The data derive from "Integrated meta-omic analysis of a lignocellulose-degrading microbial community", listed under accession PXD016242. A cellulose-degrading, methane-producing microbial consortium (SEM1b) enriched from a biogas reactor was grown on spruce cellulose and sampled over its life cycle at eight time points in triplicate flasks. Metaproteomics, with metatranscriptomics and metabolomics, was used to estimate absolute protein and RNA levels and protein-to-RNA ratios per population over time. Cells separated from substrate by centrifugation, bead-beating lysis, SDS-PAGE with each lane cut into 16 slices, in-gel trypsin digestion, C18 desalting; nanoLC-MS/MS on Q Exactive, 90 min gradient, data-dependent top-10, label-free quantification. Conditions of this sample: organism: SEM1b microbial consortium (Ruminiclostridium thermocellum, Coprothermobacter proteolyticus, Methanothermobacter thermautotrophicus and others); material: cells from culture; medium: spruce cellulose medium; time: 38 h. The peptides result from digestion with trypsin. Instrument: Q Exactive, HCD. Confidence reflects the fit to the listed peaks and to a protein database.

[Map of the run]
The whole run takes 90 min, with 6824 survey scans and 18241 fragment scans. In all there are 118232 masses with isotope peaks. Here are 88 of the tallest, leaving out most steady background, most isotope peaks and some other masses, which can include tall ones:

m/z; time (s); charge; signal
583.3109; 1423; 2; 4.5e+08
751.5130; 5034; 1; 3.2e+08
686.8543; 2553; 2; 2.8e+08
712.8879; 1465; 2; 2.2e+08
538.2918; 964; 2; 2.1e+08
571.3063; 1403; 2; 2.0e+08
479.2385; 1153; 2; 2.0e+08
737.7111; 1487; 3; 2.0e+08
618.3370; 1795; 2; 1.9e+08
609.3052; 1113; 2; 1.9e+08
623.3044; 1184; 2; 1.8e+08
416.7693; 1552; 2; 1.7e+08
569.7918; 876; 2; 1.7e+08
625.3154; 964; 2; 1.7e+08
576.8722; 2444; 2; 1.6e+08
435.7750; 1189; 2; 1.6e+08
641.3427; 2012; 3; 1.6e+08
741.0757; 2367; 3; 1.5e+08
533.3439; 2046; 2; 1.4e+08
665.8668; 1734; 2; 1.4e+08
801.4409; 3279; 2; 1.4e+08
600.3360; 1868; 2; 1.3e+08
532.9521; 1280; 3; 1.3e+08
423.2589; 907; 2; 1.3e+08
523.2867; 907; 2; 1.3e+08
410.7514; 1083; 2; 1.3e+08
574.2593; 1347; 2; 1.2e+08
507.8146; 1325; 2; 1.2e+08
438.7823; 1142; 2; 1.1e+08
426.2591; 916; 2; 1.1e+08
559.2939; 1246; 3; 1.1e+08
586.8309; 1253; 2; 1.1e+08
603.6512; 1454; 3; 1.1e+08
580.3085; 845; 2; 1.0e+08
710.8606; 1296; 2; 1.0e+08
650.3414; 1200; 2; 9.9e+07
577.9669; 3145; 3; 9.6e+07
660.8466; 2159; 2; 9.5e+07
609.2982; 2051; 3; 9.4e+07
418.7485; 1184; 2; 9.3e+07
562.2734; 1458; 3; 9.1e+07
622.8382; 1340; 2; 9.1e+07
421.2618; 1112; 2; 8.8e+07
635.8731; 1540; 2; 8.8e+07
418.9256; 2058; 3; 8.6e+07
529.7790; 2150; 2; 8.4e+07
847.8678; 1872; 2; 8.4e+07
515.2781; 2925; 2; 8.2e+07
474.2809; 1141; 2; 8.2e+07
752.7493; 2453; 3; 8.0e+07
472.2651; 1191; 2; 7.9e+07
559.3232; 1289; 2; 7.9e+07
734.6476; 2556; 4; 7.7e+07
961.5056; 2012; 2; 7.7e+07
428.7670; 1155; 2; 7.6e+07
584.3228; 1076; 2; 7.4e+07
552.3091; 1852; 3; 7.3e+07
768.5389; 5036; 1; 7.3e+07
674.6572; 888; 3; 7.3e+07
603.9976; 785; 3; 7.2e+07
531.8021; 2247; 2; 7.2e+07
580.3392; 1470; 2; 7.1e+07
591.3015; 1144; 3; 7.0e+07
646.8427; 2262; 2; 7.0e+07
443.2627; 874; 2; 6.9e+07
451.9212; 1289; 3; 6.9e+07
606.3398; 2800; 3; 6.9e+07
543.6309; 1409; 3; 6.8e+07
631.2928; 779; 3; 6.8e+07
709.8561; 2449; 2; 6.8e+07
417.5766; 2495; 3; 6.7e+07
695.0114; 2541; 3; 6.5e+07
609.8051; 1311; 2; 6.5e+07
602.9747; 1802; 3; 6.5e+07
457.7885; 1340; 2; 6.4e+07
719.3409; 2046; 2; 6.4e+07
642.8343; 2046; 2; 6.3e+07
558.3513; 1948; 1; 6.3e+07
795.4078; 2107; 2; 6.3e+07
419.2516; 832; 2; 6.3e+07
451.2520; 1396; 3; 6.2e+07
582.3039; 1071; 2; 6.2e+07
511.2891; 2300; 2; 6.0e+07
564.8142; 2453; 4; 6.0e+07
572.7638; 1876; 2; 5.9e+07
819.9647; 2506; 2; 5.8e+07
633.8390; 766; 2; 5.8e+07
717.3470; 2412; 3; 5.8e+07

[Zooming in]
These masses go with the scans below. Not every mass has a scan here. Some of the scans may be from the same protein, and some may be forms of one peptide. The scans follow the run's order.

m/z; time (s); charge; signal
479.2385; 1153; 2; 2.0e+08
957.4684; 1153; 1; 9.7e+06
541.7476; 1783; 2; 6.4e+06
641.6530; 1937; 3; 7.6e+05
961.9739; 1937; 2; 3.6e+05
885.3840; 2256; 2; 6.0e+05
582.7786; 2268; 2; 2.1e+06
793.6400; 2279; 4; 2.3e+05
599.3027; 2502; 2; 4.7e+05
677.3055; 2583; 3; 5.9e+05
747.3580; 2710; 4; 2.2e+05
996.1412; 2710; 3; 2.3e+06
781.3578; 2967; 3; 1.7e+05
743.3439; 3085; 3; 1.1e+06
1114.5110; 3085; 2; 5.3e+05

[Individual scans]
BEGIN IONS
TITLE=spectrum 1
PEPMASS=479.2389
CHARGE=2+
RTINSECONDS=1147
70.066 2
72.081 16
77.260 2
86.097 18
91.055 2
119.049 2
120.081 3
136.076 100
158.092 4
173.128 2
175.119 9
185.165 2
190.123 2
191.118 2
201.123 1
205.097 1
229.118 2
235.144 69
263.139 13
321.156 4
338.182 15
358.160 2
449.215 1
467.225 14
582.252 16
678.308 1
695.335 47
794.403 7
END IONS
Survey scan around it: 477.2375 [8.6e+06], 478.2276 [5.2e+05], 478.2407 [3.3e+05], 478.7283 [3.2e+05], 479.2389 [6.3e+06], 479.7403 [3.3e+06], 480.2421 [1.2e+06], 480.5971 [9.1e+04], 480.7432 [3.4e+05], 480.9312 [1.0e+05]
Candidate: YVIDEYR (99%)
From: Pyruvate flavodoxin/ferredoxin oxidoreductase domain protein (Cthe_2392, A3DI15, Acetivibrio thermocellus)
Matched peaks: {"imm. V": 72.08, "imm. L/I": 86.10, "imm. Y": 136.08, "y1-NH3": 158.09, "y1": 175.12, "internal ID-CO": 201.12, "internal ID": 229.12, "a2": 235.14, "b2": 263.14, "y2-NH3": 321.16, "y2": 338.18, "internal IDE": 358.16, "y3-H2O": 449.22, "y3": 467.23, "y4": 582.25, "y5-NH3": 678.31, "y5": 695.34, "y6": 794.40}

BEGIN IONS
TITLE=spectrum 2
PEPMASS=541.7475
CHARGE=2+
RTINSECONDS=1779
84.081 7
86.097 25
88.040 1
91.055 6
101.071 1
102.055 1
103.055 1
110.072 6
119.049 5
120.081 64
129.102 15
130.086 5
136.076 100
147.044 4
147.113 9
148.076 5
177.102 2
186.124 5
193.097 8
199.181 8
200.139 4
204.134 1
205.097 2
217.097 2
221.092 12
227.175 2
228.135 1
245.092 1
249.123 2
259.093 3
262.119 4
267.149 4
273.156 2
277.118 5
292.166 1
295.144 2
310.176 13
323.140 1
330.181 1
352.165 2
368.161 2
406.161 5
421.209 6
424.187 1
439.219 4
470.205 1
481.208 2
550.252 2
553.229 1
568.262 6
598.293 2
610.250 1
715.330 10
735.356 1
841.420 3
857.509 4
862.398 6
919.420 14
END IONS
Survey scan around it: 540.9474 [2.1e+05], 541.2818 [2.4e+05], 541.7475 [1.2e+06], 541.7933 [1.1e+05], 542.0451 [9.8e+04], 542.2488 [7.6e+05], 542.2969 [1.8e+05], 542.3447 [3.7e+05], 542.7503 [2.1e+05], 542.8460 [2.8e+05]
Candidate: YGFFEEYK (99%)
From: Pyruvate flavodoxin/ferredoxin oxidoreductase domain protein (Cthe_2392, A3DI15, Acetivibrio thermocellus)
Matched peaks: {"imm. K-NH3": 84.08, "imm. E": 102.06, "imm. F": 120.08, "y1-H2O": 129.10, "y1-NH3": 130.09, "imm. Y": 136.08, "y1": 147.11, "internal GF-CO": 177.10, "a2": 193.10, "internal GF": 205.10, "b2": 221.09, "internal FE-CO": 249.12, "internal EE": 259.09, "internal FF-CO": 267.15, "internal FE": 277.12, "y2-H2O": 292.17, "internal FF": 295.14, "y2": 310.18, "internal GFF": 352.17, "b3": 368.16, "internal FEE": 406.16, "y3-H2O": 421.21, "internal FFE": 424.19, "y3": 439.22, "internal GFFE": 481.21, "y4-H2O": 550.25, "internal FFEE": 553.23, "y4": 568.26, "y5": 715.33, "y6": 862.40, "y7": 919.42}

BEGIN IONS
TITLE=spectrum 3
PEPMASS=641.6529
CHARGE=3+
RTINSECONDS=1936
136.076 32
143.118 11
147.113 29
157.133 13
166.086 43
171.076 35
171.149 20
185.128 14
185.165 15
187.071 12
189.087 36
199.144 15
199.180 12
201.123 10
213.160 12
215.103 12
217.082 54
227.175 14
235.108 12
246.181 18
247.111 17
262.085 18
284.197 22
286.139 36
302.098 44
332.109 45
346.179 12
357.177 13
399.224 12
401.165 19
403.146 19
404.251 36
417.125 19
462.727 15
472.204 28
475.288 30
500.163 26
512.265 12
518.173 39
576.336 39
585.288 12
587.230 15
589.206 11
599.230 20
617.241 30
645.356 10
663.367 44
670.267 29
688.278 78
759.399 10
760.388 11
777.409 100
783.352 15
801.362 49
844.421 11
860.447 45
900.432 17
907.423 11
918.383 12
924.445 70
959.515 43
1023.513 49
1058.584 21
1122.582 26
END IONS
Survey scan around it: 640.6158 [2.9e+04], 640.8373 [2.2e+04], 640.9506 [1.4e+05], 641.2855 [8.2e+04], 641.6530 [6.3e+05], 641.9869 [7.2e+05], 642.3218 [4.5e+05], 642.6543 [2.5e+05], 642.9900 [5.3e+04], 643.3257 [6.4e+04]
Candidate: TDDADVAIVVM(+15.99)NSTAGTVK (99%)
From: Pyruvate flavodoxin/ferredoxin oxidoreductase domain protein (Cthe_2392, A3DI15, Acetivibrio thermocellus)
Matched peaks: {"y1": 147.11, "internal AI-CO": 157.13, "internal VV-CO": 171.15, "internal AI": 185.13, "internal IV-CO": 185.17, "internal DA": 187.07, "a2": 189.09, "internal VV": 199.14, "internal TV": 201.12, "internal IV": 213.16, "internal DV": 215.10, "b2": 217.08, "y2": 246.18, "internal VM(+15.99)": 247.11, "internal M(+15.99)N": 262.09, "internal VAI": 284.20, "internal ADV": 286.14, "internal DDA": 302.10, "b3": 332.11, "internal VVM(+15.99)": 346.18, "internal ADVA": 357.18, "internal DVAI": 399.22, "internal DADV": 401.17, "b4": 403.15, "y4": 404.25, "internal DDAD": 417.13, "y9²⁺": 462.73, "y5": 475.29, "b5-H2O": 500.16, "y10²⁺": 512.27, "b5": 518.17, "y6": 576.34, "b6-H2O": 599.23, "b6": 617.24, "y7-H2O": 645.36, "y7": 663.37, "b7-H2O": 670.27, "b7": 688.28, "y8-H2O": 759.40, "y8-NH3": 760.39, "y8": 777.41, "b8-H2O": 783.35, "b8": 801.36, "y9-CH4SO": 860.45, "b9": 900.43, "y9-NH3": 907.42, "y9": 924.45, "y10-CH4SO": 959.52, "y10": 1023.51, "y11-CH4SO": 1058.58, "y11": 1122.58}

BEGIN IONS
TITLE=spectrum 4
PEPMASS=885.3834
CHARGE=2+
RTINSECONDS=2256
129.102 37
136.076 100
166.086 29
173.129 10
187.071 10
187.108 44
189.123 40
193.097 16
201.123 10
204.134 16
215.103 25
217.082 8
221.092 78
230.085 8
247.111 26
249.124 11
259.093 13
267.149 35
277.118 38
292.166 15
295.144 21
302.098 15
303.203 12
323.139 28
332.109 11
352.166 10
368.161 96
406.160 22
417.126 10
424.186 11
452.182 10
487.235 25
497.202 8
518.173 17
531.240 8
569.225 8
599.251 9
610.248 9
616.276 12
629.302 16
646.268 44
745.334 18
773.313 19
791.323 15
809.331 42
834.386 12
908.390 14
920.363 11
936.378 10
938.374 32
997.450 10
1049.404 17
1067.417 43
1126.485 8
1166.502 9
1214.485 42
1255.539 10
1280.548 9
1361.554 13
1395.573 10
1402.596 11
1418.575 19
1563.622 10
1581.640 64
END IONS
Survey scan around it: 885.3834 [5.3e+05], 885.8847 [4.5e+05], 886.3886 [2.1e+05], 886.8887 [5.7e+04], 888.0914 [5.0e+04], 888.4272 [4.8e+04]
Relative to scan 2, the neutral mass is about 687.27 Da heavier. The peaks in common include scan 2's b2 and b3. Moved by the same mass: scan 2's y1 to 834.39 (y8 here), y2 to 997.45 (y9 here), y3 to 1126.49 (y10 here), y4 to 1255.54 (y11 here), y5 to 1402.60 (y12 here).
Candidate: YGFFEEYKTDDADVA (99%)
From: Pyruvate flavodoxin/ferredoxin oxidoreductase domain protein (Cthe_2392, A3DI15, Acetivibrio thermocellus)
Matched peaks: {"imm. Y": 136.08, "y2": 189.12, "a2": 193.10, "b2": 221.09, "internal DDA": 302.10, "internal TDD": 332.11, "internal GFF": 352.17, "b3": 368.16, "internal FEE": 406.16, "internal DDAD": 417.13, "internal FFE": 424.19, "internal FEEY": 569.23, "b6": 773.31, "b13²⁺": 791.32, "y8": 834.39, "b7": 936.38, "y9": 997.45, "y10": 1126.49, "y11": 1255.54, "b10": 1280.55, "b11": 1395.57, "y12": 1402.60, "b13-H2O": 1563.62, "b13": 1581.64}

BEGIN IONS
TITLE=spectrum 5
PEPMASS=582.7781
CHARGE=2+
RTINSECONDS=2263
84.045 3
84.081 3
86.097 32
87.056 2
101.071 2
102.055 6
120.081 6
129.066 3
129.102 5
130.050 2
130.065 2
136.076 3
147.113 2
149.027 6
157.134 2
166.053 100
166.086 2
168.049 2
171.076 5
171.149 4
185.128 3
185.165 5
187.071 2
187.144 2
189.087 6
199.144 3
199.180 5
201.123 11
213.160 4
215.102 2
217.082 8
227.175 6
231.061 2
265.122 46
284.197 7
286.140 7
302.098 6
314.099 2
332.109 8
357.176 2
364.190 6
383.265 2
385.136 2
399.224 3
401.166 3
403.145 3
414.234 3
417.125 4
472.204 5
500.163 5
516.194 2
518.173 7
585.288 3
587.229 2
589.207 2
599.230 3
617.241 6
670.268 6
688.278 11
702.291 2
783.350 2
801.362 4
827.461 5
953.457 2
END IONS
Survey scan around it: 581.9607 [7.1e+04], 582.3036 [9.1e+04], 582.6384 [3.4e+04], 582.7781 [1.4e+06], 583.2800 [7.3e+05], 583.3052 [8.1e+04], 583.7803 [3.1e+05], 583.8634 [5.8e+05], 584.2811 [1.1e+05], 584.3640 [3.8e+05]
Relative to scan 3, this peptide measures about 758.40 Da lighter. The peaks in common include that scan's b2, b3, b4, b5, b6, b7 and b8. Moved by the same mass: that scan's y9 to 166.05 (y1 here), y10 to 265.12 (y2 here), y11 to 364.19 (y3 here).
Candidate: TDDADVAIVVM(+15.99) (99%)
From: Pyruvate flavodoxin/ferredoxin oxidoreductase domain protein (Cthe_2392, A3DI15, Acetivibrio thermocellus)
Matched peaks: {"imm. L/I": 86.10, "y1-CH4SO": 102.06, "internal AI-CO": 157.13, "y1": 166.05, "internal VV-CO": 171.15, "internal AI": 185.13, "internal IV-CO": 185.17, "internal DA": 187.07, "a2": 189.09, "internal VV": 199.14, "y2-CH4SO": 201.12, "internal IV": 213.16, "internal DV": 215.10, "b2": 217.08, "internal DD": 231.06, "y2": 265.12, "internal VAI": 284.20, "internal ADV": 286.14, "internal DDA": 302.10, "b3-H2O": 314.10, "b3": 332.11, "internal ADVA": 357.18, "y3": 364.19, "internal VAIV": 383.27, "b4-H2O": 385.14, "internal DVAI": 399.22, "internal DADV": 401.17, "b4": 403.15, "internal DDAD": 417.13, "b5-H2O": 500.16, "b5": 518.17, "b6-H2O": 599.23, "b6": 617.24, "b7-H2O": 670.27, "b7": 688.28, "b8-H2O": 783.35, "b8": 801.36}

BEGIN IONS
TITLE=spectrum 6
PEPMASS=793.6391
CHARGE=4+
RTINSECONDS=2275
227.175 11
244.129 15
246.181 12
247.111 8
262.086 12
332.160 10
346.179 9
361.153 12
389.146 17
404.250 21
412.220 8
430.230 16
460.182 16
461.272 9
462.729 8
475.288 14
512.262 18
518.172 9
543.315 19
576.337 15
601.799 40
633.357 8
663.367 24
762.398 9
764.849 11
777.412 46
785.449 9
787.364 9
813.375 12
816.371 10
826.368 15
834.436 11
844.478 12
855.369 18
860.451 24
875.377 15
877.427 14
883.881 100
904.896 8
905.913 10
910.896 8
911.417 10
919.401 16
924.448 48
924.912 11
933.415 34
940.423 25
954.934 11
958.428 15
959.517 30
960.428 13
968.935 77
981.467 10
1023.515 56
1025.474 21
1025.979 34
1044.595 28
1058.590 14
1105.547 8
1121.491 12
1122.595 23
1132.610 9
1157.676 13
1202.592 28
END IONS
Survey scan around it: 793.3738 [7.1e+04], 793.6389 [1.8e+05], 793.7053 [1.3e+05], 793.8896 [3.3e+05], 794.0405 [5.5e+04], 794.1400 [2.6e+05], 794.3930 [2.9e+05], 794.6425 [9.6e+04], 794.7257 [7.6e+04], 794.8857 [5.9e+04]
Candidate: (+57.02)-KYGFFEEYKTDDADVAIVVM(+15.99)NSTAGTVK (40%); K(+57.02)YGFFEEYKTDDADVAIVVM(+15.99)NSTAGTVK (20%); KYGFFE(+57.02)EYKTDDADVAIVVM(+15.99)NSTAGTVK (5%); KYGFFEE(+57.02)YKTDDADVAIVVM(+15.99)NSTAGTVK (5%)
Same sequence; the site is what is uncertain.
From: Pyruvate flavodoxin/ferredoxin oxidoreductase domain protein (Cthe_2392, A3DI15, Acetivibrio thermocellus), if the peptide is right
Matched peaks for the first candidate: {"y2": 246.18, "internal VM(+15.99)": 247.11, "internal M(+15.99)N": 262.09, "b2-NH3": 332.16, "internal VVM(+15.99)": 346.18, "internal VM(+15.99)N": 361.15, "y4": 404.25, "y9²⁺": 462.73, "y5": 475.29, "y10²⁺": 512.26, "y6": 576.34, "y7": 663.37, "y8": 777.41, "b13²⁺": 826.37, "y9-CH4SO": 860.45, "b14-NH3²⁺": 875.38, "b14²⁺": 883.88, "y9": 924.45, "b15-NH3²⁺": 924.91, "b15²⁺": 933.42, "b7-H2O": 940.42, "b7": 958.43, "y10-CH4SO": 959.52, "b16-NH3²⁺": 960.43, "b16²⁺": 968.94, "y10": 1023.52, "b17²⁺": 1025.47, "b17²⁺+i": 1025.98, "y11-CH4SO": 1058.59, "y11-NH3": 1105.55, "b8": 1121.49, "y11": 1122.60}

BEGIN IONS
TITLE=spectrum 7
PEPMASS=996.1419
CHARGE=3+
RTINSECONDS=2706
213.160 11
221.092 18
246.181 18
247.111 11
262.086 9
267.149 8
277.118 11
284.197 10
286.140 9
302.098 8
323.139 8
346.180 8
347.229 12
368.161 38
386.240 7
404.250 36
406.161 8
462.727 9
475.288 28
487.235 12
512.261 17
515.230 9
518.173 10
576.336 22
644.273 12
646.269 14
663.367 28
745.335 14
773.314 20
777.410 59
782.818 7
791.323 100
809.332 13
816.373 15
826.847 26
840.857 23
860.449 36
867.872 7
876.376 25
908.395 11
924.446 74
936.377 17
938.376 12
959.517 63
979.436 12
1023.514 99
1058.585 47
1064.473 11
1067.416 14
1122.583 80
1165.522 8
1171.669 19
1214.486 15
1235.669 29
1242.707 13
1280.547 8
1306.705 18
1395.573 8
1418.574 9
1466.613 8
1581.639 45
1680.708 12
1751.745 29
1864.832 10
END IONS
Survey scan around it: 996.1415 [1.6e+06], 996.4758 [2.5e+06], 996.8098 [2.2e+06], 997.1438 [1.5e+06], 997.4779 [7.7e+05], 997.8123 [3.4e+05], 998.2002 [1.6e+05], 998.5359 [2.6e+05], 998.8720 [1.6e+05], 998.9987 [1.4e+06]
Relative to scan 3, the neutral mass is about 1063.47 Da heavier. Recurring here: scan 3's y6, y7, y8, y9, y9²⁺, y10, y10²⁺ and y11. Moved by the same mass: that scan's b2 to 1280.55 (b10 here), b3 to 1395.57 (b11 here), b4 to 1466.61 (b12 here), b5 to 1581.64 (b13 here), b6 to 1680.71 (b14 here).
Candidate: YGFFEEYKTDDADVAIVVM(+15.99)NSTAGTVK (99%)
From: Pyruvate flavodoxin/ferredoxin oxidoreductase domain protein (Cthe_2392, A3DI15, Acetivibrio thermocellus)
Matched peaks: {"internal IV": 213.16, "b2": 221.09, "y2": 246.18, "internal VM(+15.99)": 247.11, "internal M(+15.99)N": 262.09, "internal FE": 277.12, "internal VAI": 284.20, "internal ADV": 286.14, "internal DDA": 302.10, "internal VVM(+15.99)": 346.18, "y3": 347.23, "b3": 368.16, "y4-H2O": 386.24, "y4": 404.25, "internal FEE": 406.16, "y9²⁺": 462.73, "y5": 475.29, "a4": 487.24, "y10²⁺": 512.26, "b4": 515.23, "y6": 576.34, "b5": 644.27, "y7": 663.37, "b6": 773.31, "y8": 777.41, "b13²⁺": 791.32, "b14²⁺": 840.86, "y9-CH4SO": 860.45, "b15²⁺": 876.38, "y9": 924.45, "b7": 936.38, "y10-CH4SO": 959.52, "y10": 1023.51, "y11-CH4SO": 1058.59, "b8": 1064.47, "y11": 1122.58, "b9": 1165.52, "y12-CH4SO": 1171.67, "y12": 1235.67, "y13-CH4SO": 1242.71, "b10": 1280.55, "y13": 1306.71, "b11": 1395.57, "b12": 1466.61, "b13": 1581.64, "b14": 1680.71, "b15": 1751.75, "b16": 1864.83}

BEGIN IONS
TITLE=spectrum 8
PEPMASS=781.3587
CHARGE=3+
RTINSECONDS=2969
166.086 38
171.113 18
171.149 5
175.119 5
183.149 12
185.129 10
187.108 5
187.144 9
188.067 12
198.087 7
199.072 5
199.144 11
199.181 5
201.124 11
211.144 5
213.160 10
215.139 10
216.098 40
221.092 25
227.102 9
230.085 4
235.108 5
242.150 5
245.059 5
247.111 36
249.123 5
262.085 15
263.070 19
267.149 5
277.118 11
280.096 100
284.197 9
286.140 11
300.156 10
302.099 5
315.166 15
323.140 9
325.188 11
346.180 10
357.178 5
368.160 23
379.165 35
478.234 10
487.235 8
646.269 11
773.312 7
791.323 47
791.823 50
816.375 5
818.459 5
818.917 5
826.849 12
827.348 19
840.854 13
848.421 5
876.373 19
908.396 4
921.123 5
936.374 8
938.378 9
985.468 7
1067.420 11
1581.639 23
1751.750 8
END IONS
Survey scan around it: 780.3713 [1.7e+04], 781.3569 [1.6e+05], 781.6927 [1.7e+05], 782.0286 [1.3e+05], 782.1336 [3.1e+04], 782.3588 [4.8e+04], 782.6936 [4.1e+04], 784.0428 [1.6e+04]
Compared with scan 7, this peptide measures about 644.35 Da lighter. The peaks in common include that scan's b3, b6, b7, b13, b13²⁺, b14²⁺, b15 and b15²⁺. Shifted by that mass: scan 7's y9 to 280.10 (y2 here), y10 to 379.17 (y3 here), y11 to 478.23 (y4 here).
Candidate: YGFFEEYKTDDADVAIVVM(+15.99)N (99%)
From: Pyruvate flavodoxin/ferredoxin oxidoreductase domain protein (Cthe_2392, A3DI15, Acetivibrio thermocellus)
Matched peaks: {"y2-CH4SO": 216.10, "b2": 221.09, "y2-H2O": 262.09, "y2-NH3": 263.07, "y2": 280.10, "internal VAI": 284.20, "internal ADV": 286.14, "internal DDA": 302.10, "y3-CH4SO": 315.17, "internal VVM(+15.99)": 346.18, "internal ADVA": 357.18, "b3": 368.16, "y3": 379.17, "y4": 478.23, "b6": 773.31, "b13²⁺": 791.32, "b13²⁺+i": 791.82, "b14²⁺": 840.85, "b15²⁺": 876.37, "b7": 936.37, "b13": 1581.64, "b15": 1751.75}

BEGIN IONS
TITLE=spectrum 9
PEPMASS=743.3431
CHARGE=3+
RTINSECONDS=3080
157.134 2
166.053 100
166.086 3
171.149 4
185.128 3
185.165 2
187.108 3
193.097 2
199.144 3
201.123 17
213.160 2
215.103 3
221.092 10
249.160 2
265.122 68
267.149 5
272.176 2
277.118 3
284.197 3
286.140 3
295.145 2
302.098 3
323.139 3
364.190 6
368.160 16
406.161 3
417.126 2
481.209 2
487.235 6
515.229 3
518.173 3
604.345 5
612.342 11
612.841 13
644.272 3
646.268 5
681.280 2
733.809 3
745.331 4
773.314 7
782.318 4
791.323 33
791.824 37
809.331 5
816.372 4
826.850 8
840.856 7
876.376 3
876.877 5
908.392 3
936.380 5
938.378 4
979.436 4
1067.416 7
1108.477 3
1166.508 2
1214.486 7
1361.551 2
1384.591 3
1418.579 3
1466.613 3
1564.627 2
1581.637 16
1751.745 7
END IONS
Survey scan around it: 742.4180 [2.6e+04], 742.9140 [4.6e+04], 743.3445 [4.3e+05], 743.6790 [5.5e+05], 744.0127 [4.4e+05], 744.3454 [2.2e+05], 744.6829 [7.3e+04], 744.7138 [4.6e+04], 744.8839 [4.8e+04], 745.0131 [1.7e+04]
Relative to scan 8, this peptide measures about 114.05 Da lighter. The peaks in common include that scan's b3, b6, b7, b13, b13²⁺, b14²⁺, b15 and b15²⁺. Shifted by that mass: scan 8's y2 to 166.05 (y1 here), y3 to 265.12 (y2 here), y4 to 364.19 (y3 here).
Candidate: YGFFEEYKTDDADVAIVVM(+15.99) (99%)
From: Pyruvate flavodoxin/ferredoxin oxidoreductase domain protein (Cthe_2392, A3DI15, Acetivibrio thermocellus)
Matched peaks: {"internal AI-CO": 157.13, "y1": 166.05, "internal VV-CO": 171.15, "internal AI": 185.13, "internal IV-CO": 185.17, "internal DV-CO": 187.11, "a2": 193.10, "internal VV": 199.14, "y2-CH4SO": 201.12, "internal IV": 213.16, "internal DV": 215.10, "b2": 221.09, "y2": 265.12, "internal FF-CO": 267.15, "internal FE": 277.12, "internal VAI": 284.20, "internal ADV": 286.14, "internal FF": 295.15, "internal DDA": 302.10, "y3": 364.19, "b3": 368.16, "internal FEE": 406.16, "internal DDAD": 417.13, "internal GFFE": 481.21, "a4": 487.24, "b4": 515.23, "b5": 644.27, "b12²⁺": 733.81, "b6": 773.31, "b13-H2O²⁺": 782.32, "b13²⁺": 791.32, "b13²⁺+i": 791.82, "b14²⁺": 840.86, "b15²⁺": 876.38, "b15²⁺+i": 876.88, "b7": 936.38, "b12": 1466.61, "b13": 1581.64, "b15": 1751.75}

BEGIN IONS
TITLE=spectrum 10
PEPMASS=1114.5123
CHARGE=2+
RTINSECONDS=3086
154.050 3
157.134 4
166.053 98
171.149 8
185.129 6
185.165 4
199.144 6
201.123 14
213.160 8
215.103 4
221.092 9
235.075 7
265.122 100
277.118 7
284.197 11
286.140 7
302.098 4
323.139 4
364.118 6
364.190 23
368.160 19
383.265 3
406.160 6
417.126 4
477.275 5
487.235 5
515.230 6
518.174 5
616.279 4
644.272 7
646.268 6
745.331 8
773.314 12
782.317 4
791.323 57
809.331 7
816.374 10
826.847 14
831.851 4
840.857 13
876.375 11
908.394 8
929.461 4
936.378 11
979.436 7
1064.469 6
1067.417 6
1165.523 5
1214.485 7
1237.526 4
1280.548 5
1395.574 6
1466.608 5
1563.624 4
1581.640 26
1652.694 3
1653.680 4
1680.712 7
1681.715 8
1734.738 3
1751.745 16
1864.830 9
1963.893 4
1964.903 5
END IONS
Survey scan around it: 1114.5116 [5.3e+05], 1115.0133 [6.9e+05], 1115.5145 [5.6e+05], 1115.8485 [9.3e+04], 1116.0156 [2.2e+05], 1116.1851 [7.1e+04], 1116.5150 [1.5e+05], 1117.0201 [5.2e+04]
Same neutral mass as scan 9, at another charge and at about the same time. Shared peaks include that scan's b13, b13²⁺, b14²⁺, b15, b15²⁺, y1, y2 and y3.
Candidate: YGFFEEYKTDDADVAIVVM(+15.99) (99%)
From: Pyruvate flavodoxin/ferredoxin oxidoreductase domain protein (Cthe_2392, A3DI15, Acetivibrio thermocellus)
Matched peaks: {"internal AI-CO": 157.13, "y1": 166.05, "internal VV-CO": 171.15, "internal AI": 185.13, "internal IV-CO": 185.17, "internal VV": 199.14, "y2-CH4SO": 201.12, "internal IV": 213.16, "internal DV": 215.10, "b2": 221.09, "y2": 265.12, "internal FE": 277.12, "internal VAI": 284.20, "internal ADV": 286.14, "internal DDA": 302.10, "y3": 364.19, "b3": 368.16, "internal VAIV": 383.27, "internal FEE": 406.16, "internal DDAD": 417.13, "y4": 477.28, "a4": 487.24, "b4": 515.23, "a5": 616.28, "b5": 644.27, "b6": 773.31, "b13-H2O²⁺": 782.32, "b13²⁺": 791.32, "b14-H2O²⁺": 831.85, "b14²⁺": 840.86, "b15²⁺": 876.38, "b7": 936.38, "b8": 1064.47, "b9": 1165.52, "b10": 1280.55, "b11": 1395.57, "b12": 1466.61, "b13-H2O": 1563.62, "b13": 1581.64, "b14": 1680.71, "b14+i": 1681.72, "b15": 1751.75, "b16": 1864.83, "b17": 1963.89, "b17+i": 1964.90}

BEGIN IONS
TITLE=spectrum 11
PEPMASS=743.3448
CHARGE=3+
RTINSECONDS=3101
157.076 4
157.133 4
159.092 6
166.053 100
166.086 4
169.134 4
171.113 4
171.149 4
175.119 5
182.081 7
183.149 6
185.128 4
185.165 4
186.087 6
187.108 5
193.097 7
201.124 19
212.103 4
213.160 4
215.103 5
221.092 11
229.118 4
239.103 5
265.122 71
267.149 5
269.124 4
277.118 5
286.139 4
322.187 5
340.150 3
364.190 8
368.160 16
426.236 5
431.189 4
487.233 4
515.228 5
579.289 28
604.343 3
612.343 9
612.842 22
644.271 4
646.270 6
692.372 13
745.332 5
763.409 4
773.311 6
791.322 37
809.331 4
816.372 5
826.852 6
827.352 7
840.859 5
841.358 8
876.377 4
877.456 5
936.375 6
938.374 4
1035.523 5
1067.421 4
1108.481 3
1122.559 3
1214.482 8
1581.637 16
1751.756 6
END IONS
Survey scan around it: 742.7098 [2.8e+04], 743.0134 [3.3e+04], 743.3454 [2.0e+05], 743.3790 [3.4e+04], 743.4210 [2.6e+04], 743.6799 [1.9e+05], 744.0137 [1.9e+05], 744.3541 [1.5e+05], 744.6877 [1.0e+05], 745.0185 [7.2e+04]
The same neutral mass as scan 10, at another charge and at about the same time. Recurring here: that scan's b13, b13²⁺, b14²⁺, b15, b15²⁺, y1, y2 and y3.
Candidate: YGFFEEYKTDDADVAIVVM(+15.99) (99%)
From: Pyruvate flavodoxin/ferredoxin oxidoreductase domain protein (Cthe_2392, A3DI15, Acetivibrio thermocellus)
Matched peaks: {"internal AI-CO": 157.13, "y1": 166.05, "internal VA": 171.11, "internal AI": 185.13, "internal IV-CO": 185.17, "internal DV-CO": 187.11, "a2": 193.10, "y2-CH4SO": 201.12, "internal IV": 213.16, "internal DV": 215.10, "b2": 221.09, "y2": 265.12, "internal FE": 277.12, "internal ADV": 286.14, "y3": 364.19, "b3": 368.16, "a4": 487.23, "b4": 515.23, "b5": 644.27, "b6": 773.31, "b13²⁺": 791.32, "b14²⁺": 840.86, "b14²⁺+i": 841.36, "b15²⁺": 876.38, "b7": 936.38, "b13": 1581.64, "b15": 1751.76}

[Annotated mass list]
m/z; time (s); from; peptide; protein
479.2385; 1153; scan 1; YVIDEYR; Pyruvate flavodoxin/ferredoxin oxidoreductase domain protein (A3DI15)
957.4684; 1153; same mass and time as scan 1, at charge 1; YVIDEYR; Pyruvate flavodoxin/ferredoxin oxidoreductase domain protein (A3DI15)
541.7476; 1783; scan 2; YGFFEEYK; Pyruvate flavodoxin/ferredoxin oxidoreductase domain protein (A3DI15)
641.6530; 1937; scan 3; TDDADVAIVVM(+15.99)NSTAGTVK; Pyruvate flavodoxin/ferredoxin oxidoreductase domain protein (A3DI15)
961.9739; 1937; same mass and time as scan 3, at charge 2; TDDADVAIVVM(+15.99)NSTAGTVK; Pyruvate flavodoxin/ferredoxin oxidoreductase domain protein (A3DI15)
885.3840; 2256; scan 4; YGFFEEYKTDDADVA; Pyruvate flavodoxin/ferredoxin oxidoreductase domain protein (A3DI15)
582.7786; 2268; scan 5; TDDADVAIVVM(+15.99); Pyruvate flavodoxin/ferredoxin oxidoreductase domain protein (A3DI15)
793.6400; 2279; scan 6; (+57.02)-KYGFFEEYKTDDADVAIVVM(+15.99)NSTAGTVK (only a guess); Pyruvate flavodoxin/ferredoxin oxidoreductase domain protein (A3DI15), if the peptide is right
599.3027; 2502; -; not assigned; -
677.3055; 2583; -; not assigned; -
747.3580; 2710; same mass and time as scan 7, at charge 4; YGFFEEYKTDDADVAIVVM(+15.99)NSTAGTVK; Pyruvate flavodoxin/ferredoxin oxidoreductase domain protein (A3DI15)
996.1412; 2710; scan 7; YGFFEEYKTDDADVAIVVM(+15.99)NSTAGTVK; Pyruvate flavodoxin/ferredoxin oxidoreductase domain protein (A3DI15)
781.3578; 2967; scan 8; YGFFEEYKTDDADVAIVVM(+15.99)N; Pyruvate flavodoxin/ferredoxin oxidoreductase domain protein (A3DI15)
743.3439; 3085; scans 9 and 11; YGFFEEYKTDDADVAIVVM(+15.99); Pyruvate flavodoxin/ferredoxin oxidoreductase domain protein (A3DI15)
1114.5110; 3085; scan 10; YGFFEEYKTDDADVAIVVM(+15.99); Pyruvate flavodoxin/ferredoxin oxidoreductase domain protein (A3DI15)

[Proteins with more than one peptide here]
- Scans 1, 2, 3, 4, 5, 7, 8, 9, 10 and 11: 8 peptides of Pyruvate flavodoxin/ferredoxin oxidoreductase domain protein (Cthe_2392, A3DI15, Acetivibrio thermocellus). These scans cover residues 251-284 of its 394 residues. Scan 6 may belong here too.